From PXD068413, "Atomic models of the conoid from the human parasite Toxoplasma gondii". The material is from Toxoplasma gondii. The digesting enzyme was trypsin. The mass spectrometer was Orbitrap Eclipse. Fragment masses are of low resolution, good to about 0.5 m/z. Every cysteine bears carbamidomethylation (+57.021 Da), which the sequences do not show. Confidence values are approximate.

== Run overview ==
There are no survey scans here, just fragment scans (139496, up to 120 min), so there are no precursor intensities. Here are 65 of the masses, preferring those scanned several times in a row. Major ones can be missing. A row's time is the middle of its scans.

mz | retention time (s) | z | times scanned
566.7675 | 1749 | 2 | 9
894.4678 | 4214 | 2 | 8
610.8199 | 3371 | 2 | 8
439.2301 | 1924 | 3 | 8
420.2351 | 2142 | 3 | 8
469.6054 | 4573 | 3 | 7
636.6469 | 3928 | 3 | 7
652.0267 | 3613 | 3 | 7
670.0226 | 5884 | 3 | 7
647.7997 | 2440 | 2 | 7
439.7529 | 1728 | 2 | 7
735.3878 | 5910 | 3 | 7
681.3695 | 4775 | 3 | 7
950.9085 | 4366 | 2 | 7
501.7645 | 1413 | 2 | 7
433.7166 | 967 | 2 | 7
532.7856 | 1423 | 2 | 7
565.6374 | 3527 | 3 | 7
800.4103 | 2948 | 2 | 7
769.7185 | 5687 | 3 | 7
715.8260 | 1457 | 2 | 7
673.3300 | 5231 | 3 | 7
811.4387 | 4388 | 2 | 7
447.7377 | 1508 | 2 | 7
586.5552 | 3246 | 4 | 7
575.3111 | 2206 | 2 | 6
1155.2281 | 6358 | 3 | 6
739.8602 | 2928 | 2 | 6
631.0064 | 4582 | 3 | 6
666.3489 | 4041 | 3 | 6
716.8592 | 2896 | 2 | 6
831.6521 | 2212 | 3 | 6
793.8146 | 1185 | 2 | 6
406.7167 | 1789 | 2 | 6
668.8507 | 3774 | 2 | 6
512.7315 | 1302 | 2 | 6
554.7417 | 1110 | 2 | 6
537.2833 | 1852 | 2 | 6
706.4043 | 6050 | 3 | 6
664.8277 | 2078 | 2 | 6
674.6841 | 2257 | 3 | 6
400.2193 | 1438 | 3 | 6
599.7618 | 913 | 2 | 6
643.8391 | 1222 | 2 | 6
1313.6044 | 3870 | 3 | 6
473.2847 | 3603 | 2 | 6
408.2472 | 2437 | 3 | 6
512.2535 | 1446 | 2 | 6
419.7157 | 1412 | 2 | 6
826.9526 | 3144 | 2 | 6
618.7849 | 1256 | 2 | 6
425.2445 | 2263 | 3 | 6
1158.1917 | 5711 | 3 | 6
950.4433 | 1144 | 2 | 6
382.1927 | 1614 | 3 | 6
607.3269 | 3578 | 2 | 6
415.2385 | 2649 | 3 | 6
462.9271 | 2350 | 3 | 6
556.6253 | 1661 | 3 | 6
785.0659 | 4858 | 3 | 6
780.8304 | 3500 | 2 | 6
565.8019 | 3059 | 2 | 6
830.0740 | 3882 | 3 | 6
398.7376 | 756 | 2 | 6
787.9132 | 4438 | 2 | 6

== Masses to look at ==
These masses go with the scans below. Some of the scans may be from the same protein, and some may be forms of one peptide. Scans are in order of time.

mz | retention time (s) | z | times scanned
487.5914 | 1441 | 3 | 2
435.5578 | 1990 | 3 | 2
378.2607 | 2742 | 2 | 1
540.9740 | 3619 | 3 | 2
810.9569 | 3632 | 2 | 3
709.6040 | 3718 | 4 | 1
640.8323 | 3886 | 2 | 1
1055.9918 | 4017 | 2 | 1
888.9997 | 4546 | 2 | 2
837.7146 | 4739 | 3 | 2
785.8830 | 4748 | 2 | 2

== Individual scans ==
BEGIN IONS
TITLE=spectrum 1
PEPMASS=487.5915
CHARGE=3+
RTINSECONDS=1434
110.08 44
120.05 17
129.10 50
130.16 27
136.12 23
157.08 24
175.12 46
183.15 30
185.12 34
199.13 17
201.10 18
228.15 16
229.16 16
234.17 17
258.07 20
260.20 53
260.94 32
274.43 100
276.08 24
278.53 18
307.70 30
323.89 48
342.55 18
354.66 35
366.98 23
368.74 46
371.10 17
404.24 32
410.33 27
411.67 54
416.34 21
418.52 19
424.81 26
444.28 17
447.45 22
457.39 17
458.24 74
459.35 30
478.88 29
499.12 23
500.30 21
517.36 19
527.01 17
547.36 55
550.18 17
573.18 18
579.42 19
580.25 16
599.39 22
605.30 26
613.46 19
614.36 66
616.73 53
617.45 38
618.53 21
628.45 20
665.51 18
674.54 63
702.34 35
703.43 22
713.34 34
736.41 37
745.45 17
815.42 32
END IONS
Suggested sequence: RGVPHVLEDPEGR [confident]
Protein: Apicoplast-associated thioredoxin family protein Atrx1 (TGME49_312110, S8EUK3)
Matched peaks: 274.43 [b5++], 458.24 [y4], 547.36 [b5], 129.10 [a1], 323.89 [b6++], 175.12 [y1], 110.08 [imm. H], 702.34 [y6], 815.42 [y7], 459.35 [y4 iso1], 410.33 [b4], 157.08 [b3++ or y1-H2O], 573.18 [y5]

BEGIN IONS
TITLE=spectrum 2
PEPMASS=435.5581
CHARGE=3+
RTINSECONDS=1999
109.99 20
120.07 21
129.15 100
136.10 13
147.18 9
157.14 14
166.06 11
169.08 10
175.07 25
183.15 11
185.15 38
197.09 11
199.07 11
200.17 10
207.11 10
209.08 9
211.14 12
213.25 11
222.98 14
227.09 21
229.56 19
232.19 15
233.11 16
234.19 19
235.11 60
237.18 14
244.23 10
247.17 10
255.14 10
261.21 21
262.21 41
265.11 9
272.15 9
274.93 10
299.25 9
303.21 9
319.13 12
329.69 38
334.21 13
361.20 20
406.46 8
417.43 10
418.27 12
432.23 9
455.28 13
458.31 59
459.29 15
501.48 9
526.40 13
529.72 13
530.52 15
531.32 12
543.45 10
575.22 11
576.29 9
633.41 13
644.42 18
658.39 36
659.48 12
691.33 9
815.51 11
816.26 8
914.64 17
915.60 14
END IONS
Relative to scan 1, the neutral mass is about 156.10 Da lighter. Recurring here: that scan's y1, y4 and y7.
Suggested sequence: GVPHVLEDPEGR [fairly confident]
Protein: Apicoplast-associated thioredoxin family protein Atrx1 (TGME49_312110, S8EUK3)
Matched peaks: 129.15 [a2], 458.31 [y4], 175.07 [y1], 109.99 [imm. H], 361.20 [y3], 459.29 [y4 iso1], 232.19 [y2], 157.14 [b2], 526.40 [y9++], 815.51 [y7]

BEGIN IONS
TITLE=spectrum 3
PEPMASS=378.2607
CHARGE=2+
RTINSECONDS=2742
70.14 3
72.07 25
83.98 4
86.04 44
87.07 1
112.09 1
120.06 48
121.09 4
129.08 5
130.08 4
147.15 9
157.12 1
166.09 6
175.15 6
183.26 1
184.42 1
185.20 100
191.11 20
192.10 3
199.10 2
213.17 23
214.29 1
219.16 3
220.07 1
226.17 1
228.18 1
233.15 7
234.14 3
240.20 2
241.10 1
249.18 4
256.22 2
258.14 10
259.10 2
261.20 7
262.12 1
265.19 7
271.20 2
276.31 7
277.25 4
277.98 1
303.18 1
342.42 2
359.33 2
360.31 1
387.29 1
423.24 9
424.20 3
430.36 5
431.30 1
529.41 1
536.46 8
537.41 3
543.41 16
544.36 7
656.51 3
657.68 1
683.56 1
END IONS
Suggested sequence: unassigned

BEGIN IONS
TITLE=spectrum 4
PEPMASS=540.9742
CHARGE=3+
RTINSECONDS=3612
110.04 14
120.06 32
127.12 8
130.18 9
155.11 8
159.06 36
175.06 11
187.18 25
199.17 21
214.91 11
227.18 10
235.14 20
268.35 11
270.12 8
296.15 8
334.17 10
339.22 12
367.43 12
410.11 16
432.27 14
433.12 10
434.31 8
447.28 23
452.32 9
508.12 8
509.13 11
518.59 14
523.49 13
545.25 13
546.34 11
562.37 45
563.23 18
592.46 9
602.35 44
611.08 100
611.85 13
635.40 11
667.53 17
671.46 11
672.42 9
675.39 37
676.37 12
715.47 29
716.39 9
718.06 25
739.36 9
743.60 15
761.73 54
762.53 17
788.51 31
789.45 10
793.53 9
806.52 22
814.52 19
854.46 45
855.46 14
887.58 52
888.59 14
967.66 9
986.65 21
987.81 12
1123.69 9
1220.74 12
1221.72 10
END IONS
Suggested sequence: VSTLPHVVLLDSNAR [confident]
Protein: Apicoplast-associated thioredoxin family protein Atrx1 (TGME49_312110, S8EUK3)
Matched peaks: 611.08 [y11++], 761.73 [y14++], 887.58 [y8], 562.37 [y5], 675.39 [y6], 159.06 [a2], 788.51 [y7], 187.18 [b2], 718.06 [y13++], 447.28 [y4], 986.65 [y9], 563.23 [y5 iso1], 667.53 [y12++], 888.59 [y8 iso1], 110.04 [imm. H], 987.81 [y9 iso1], 676.37 [y6 iso1], 1220.74 [y11], 635.40 [b6], 175.06 [y1], 1221.72 [y11 iso1], 789.45 [y7 iso1], 1123.69 [y10], 270.12 [b3-H2O]

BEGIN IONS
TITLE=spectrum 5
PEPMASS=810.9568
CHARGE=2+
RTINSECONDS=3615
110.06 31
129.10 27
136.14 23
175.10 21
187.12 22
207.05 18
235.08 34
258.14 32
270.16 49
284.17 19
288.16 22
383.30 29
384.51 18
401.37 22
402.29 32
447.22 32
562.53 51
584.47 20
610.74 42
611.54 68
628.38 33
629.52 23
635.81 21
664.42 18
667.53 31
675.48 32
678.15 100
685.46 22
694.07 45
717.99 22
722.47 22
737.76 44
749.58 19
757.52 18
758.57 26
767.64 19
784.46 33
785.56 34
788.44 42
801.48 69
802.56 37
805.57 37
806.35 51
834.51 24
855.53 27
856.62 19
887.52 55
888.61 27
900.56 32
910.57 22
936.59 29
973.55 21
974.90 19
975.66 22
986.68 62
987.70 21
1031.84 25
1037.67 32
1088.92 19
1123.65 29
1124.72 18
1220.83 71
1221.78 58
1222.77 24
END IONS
The same neutral mass as scan 4, at another charge and at about the same time. The peaks in common include scan 4's y6, y7, y8, y9, y10, y11, y12++ and y13++.
Suggested sequence: VSTLPHVVLLDSNAR [confident]
Protein: Apicoplast-associated thioredoxin family protein Atrx1 (TGME49_312110, S8EUK3)
Matched peaks: 1220.83 [y11], 986.68 [y9], 1221.78 [y11 iso1], 887.52 [y8], 562.53 [y5 or y10++], 270.16 [b3-H2O], 788.44 [y7], 675.48 [y6], 447.22 [y4], 667.53 [y12++], 110.06 [imm. H], 1123.65 [y10], 383.30 [b4-H2O], 888.61 [y8 iso1], 288.16 [b3], 401.37 [b4], 187.12 [b2], 717.99 [y13++], 987.70 [y9 iso1], 175.10 [y1], 1124.72 [y10 iso1]

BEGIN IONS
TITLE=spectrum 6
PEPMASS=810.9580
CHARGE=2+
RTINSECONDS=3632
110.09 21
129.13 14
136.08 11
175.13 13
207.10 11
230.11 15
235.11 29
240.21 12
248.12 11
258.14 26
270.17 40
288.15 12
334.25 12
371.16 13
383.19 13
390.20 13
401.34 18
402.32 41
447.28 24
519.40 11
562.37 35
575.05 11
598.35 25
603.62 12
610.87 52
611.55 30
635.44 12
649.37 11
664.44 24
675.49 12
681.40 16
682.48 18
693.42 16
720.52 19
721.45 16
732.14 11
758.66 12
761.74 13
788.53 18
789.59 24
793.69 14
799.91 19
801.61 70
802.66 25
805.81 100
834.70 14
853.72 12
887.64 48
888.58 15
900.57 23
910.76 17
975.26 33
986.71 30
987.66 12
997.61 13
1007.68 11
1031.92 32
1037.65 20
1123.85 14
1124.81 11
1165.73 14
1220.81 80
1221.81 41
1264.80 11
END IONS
Same neutral mass as scan 4, at another charge and at about the same time. The peaks in common include that scan's y6, y7, y8, y9, y10, y11, y11++ and y14++.
Suggested sequence: VSTLPHVVLLDSNAR [confident]
Protein: Apicoplast-associated thioredoxin family protein Atrx1 (TGME49_312110, S8EUK3)
Matched peaks: 1220.81 [y11], 801.61 [prec-H2O++], 610.87 [y11++], 887.64 [y8], 1221.81 [y11 iso1], 270.17 [b3-H2O], 562.37 [y5], 986.71 [y9], 447.28 [y4], 110.09 [imm. H], 788.53 [y7], 401.34 [b4], 888.58 [y8 iso1], 1123.85 [y10], 761.74 [y14++], 175.13 [y1], 987.66 [y9 iso1], 635.44 [b6], 675.49 [y6], 288.15 [b3], 1124.81 [y10 iso1]

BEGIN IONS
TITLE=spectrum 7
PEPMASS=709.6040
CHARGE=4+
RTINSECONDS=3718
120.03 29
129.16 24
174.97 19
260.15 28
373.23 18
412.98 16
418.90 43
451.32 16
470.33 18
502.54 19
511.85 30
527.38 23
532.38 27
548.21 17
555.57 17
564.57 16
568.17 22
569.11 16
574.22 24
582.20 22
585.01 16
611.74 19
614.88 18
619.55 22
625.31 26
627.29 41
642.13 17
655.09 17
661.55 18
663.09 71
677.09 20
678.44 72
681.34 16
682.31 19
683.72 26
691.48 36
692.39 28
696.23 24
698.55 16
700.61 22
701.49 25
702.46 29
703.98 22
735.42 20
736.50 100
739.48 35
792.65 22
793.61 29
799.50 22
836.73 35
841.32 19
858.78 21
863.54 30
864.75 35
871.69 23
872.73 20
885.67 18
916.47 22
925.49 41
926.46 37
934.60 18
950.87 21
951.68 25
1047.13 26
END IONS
Suggested sequence: DEAGRPLPVSAASLFAAEKPHEEEER [confident]
Protein: Apicoplast-associated thioredoxin family protein Atrx1 (TGME49_312110, S8EUK3)
Matched peaks: 736.50 [y12++], 663.09 [y11++], 418.90 [b8++], 925.49 [y7], 627.29 [y10++], 691.48 [y5], 864.75 [y24+++], 739.48 [b7], 836.73 [y14++], 511.85 [b10++], 120.03 [imm. F], 527.38 [y8++], 373.23 [b4]

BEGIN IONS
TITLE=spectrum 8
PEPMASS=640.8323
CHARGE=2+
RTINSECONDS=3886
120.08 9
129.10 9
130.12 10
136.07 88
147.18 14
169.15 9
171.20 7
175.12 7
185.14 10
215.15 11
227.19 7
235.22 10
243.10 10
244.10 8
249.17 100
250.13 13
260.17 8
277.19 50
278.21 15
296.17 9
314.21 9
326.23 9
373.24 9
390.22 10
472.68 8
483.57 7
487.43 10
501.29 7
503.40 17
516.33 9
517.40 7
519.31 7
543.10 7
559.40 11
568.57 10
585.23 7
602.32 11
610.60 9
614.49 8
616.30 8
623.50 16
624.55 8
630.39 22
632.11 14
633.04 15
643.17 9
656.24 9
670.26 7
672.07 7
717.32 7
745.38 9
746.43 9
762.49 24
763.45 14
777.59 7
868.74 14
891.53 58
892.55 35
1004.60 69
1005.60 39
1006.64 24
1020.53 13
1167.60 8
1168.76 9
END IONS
Suggested sequence: LYLECDNILK [confident]
Protein: Ribosomal protein S7 (TGME49_302057, S8G827)
Matched peaks: 249.17 [a2], 136.07 [imm. Y], 1004.60 [y8], 891.53 [y7], 277.19 [b2], 1005.60 [y8 iso1], 892.55 [y7 iso1], 762.49 [y6], 763.45 [y6 iso1], 147.18 [y1], 632.11 [prec-H2O++], 602.32 [y5], 487.43 [y4], 390.22 [b3], 129.10 [y1-H2O], 1167.60 [y9], 519.31 [b4], 501.29 [b4-H2O]

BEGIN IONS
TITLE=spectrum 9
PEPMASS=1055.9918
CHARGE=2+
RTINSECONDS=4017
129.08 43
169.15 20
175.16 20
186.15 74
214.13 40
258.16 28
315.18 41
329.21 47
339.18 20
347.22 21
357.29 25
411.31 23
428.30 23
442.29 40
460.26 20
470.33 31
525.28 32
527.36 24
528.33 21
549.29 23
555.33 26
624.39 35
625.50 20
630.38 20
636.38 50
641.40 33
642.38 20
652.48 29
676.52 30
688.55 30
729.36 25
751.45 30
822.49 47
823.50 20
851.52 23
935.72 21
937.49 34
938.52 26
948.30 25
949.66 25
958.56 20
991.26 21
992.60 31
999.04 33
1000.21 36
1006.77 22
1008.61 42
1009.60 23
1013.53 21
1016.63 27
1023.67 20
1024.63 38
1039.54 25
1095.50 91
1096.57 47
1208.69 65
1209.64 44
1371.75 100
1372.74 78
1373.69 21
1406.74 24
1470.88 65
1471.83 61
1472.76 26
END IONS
Suggested sequence: GQELNVVYLSADADSSDAEK [confident]
Protein: Apicoplast-associated thioredoxin family protein Atrx1 (TGME49_312110, S8EUK3)
Matched peaks: 1371.75 [y13], 1095.50 [y11], 1372.74 [y13 iso1], 186.15 [b2], 1470.88 [y14], 1208.69 [y12], 1471.83 [y14 iso1], 636.38 [y6], 822.49 [y8], 1096.57 [y11 iso1], 1209.64 [y12 iso1], 1008.61 [y10], 315.18 [b3], 624.39 [b6-NH3], 937.49 [y9], 641.40 [b6], 525.28 [b5-NH3], 751.45 [y7], 258.16 [y2-H2O], 1016.63 [b9], 938.52 [y9 iso1], 411.31 [b4-NH3], 549.29 [y5], 428.30 [b4], 1009.60 [y10 iso1], 347.22 [y3], 823.50 [y8 iso1], 169.15 [b2-NH3]

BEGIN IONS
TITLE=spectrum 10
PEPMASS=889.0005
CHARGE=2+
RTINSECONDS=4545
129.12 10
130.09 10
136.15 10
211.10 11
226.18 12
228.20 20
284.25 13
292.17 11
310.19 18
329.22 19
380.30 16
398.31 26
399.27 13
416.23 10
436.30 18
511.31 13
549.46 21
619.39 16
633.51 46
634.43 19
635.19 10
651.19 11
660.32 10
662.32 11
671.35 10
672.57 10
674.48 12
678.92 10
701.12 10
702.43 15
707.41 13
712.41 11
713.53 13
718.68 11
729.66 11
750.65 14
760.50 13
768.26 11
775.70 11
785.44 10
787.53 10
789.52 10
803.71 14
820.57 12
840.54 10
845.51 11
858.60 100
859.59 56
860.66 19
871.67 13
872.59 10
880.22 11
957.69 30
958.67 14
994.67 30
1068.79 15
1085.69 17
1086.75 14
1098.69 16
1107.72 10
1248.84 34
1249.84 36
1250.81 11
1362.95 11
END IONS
Suggested sequence: INTSIYQVPQPIIYK [confident]
Protein: Ribosomal protein S7 (TGME49_302057, S8G827)
Matched peaks: 858.60 [y7], 859.59 [y7 iso1], 633.51 [y5], 1248.84 [y10], 957.69 [y8], 398.31 [b4-H2O], 228.20 [b2], 329.22 [b3], 634.43 [y5 iso1], 310.19 [y2], 1085.69 [y9], 958.67 [y8 iso1], 1086.75 [y9 iso1], 511.31 [b5-H2O], 674.48 [b6-H2O], 820.57 [b7], 292.17 [y2-H2O], 880.22 [prec-H2O++], 211.10 [b2-NH3], 775.70 [y13++], 416.23 [b4], 129.12 [y1-H2O], 136.15 [imm. Y]

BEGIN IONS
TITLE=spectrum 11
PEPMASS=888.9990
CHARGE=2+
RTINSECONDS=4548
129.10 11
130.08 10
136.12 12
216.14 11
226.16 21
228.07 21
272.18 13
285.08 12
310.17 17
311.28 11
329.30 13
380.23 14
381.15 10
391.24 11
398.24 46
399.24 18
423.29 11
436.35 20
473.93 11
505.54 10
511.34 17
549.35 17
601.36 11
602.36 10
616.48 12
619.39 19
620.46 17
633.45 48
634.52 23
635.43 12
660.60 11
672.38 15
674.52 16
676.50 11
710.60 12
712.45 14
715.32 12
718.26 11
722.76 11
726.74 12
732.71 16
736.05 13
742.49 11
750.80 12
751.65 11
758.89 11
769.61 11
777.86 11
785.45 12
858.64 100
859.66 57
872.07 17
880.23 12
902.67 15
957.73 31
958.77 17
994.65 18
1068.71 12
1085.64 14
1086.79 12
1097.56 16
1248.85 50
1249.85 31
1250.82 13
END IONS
The same precursor as scan 10 and at about the same time. Recurring here: that scan's b2, b3, y2, y5, y7, y8, y9 and y10.
Suggested sequence: INTSIYQVPQPIIYK [confident]
Protein: Ribosomal protein S7 (TGME49_302057, S8G827)
Matched peaks: 858.64 [y7], 859.66 [y7 iso1], 1248.85 [y10], 633.45 [y5], 398.24 [b4-H2O], 1249.85 [y10 iso1], 957.73 [y8], 634.52 [y5 iso1], 228.07 [b2], 310.17 [y2], 958.77 [y8 iso1], 511.34 [b5-H2O], 674.52 [b6-H2O], 1085.64 [y9], 329.30 [b3], 1068.71 [y9-NH3], 616.48 [y5-NH3], 880.23 [prec-H2O++], 1086.79 [y9 iso1], 136.12 [imm. Y], 129.10 [y1-H2O], 423.29 [y3]

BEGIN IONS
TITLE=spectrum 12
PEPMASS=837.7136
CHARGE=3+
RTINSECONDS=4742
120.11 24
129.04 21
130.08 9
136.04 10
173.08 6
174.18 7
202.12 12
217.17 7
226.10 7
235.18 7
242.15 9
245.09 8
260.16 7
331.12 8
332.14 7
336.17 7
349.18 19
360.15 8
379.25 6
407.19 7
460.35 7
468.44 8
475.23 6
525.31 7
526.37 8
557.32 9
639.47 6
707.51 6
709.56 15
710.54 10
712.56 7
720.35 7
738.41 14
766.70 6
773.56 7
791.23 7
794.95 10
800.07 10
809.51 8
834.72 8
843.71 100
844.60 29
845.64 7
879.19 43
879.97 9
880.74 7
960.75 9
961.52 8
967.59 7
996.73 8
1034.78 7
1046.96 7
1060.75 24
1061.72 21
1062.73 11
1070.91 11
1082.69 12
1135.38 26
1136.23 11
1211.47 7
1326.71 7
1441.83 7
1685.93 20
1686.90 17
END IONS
Suggested sequence: NSFATAYAPFDDEDEEGALAHLK [confident]
Protein: Apicoplast-associated thioredoxin family protein Atrx1 (TGME49_312110, S8EUK3)
Matched peaks: 843.71 [y15++], 879.19 [y16++], 120.11 [imm. F], 1685.93 [y15], 349.18 [b3], 1686.90 [y15 iso1], 709.56 [y7], 738.41 [b7-NH3], 202.12 [b2], 1082.69 [y10], 794.95 [y14++], 800.07 [y22+++], 136.04 [imm. Y], 960.75 [y17++], 468.44 [y4], 834.72 [y15-H2O++], 331.12 [b3-H2O], 809.51 [b8-NH3], 1441.83 [y13], 1046.96 [y19++], 712.56 [y13-H2O++], 967.59 [y9], 260.16 [y2], 1326.71 [y12], 174.18 [a2], 379.25 [y3-H2O]

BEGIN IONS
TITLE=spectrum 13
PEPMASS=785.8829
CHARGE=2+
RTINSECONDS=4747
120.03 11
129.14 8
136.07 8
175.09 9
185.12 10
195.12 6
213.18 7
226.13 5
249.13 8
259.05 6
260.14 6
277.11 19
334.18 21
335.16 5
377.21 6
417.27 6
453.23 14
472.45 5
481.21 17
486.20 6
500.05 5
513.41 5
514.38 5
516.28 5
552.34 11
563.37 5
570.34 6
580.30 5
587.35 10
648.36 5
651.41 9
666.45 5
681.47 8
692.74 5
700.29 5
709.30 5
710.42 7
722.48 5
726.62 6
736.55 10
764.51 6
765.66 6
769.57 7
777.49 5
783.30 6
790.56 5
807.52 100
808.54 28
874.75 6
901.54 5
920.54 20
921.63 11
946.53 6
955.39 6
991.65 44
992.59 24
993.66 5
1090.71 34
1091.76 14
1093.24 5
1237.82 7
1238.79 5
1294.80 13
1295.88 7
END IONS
Suggested sequence: M[Oxidation]EGFVAIPFADTTR [confident]
Protein: Apicoplast-associated thioredoxin family protein Atrx1 (TGME49_312110, S8EUK3)
Matched peaks: 807.52 [y7], 991.65 [y9], 1090.71 [y10], 808.54 [y7 iso1], 992.59 [y9 iso1], 334.18 [b3], 920.54 [y8], 277.11 [b2], 481.21 [b4], 453.23 [a4], 1091.76 [y10 iso1], 1294.80 [y12], 552.34 [a5], 921.63 [y8 iso1], 651.41 [b6], 175.09 [y1], 249.13 [a2], 710.42 [y6], 1237.82 [y11], 1295.88 [y12 iso1], 764.51 [b7], 377.21 [y3], 259.05 [b2-H2O], 580.30 [b5], 1238.79 [y11 iso1], 563.37 [y5]

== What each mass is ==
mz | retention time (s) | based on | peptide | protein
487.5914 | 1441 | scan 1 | RGVPHVLEDPEGR | Apicoplast-associated thioredoxin family protein Atrx1 (S8EUK3)
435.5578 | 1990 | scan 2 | GVPHVLEDPEGR | Apicoplast-associated thioredoxin family protein Atrx1 (S8EUK3)
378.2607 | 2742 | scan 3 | unassigned | -
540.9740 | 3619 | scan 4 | VSTLPHVVLLDSNAR | Apicoplast-associated thioredoxin family protein Atrx1 (S8EUK3)
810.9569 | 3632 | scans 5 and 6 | VSTLPHVVLLDSNAR | Apicoplast-associated thioredoxin family protein Atrx1 (S8EUK3)
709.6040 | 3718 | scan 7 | DEAGRPLPVSAASLFAAEKPHEEEER | Apicoplast-associated thioredoxin family protein Atrx1 (S8EUK3)
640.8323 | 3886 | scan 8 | LYLECDNILK | Ribosomal protein S7 (S8G827)
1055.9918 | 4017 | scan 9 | GQELNVVYLSADADSSDAEK | Apicoplast-associated thioredoxin family protein Atrx1 (S8EUK3)
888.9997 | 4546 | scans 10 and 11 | INTSIYQVPQPIIYK | Ribosomal protein S7 (S8G827)
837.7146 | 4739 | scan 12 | NSFATAYAPFDDEDEEGALAHLK | Apicoplast-associated thioredoxin family protein Atrx1 (S8EUK3)
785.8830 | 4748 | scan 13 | M[Oxidation]EGFVAIPFADTTR | Apicoplast-associated thioredoxin family protein Atrx1 (S8EUK3)

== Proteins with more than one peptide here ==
- Scans 1, 2, 4, 5, 6, 7, 9, 12 and 13: 7 peptides of Apicoplast-associated thioredoxin family protein Atrx1 (TGME49_312110, S8EUK3). These scans cover residues 147-172, 278-300, 423-442, 472-486, 590-603 and 632-644 of its 790 residues.
- Scans 8, 10 and 11: 2 peptides of Ribosomal protein S7 (TGME49_302057, S8G827). These scans cover residues 67-81 and 109-118 of its 147 residues.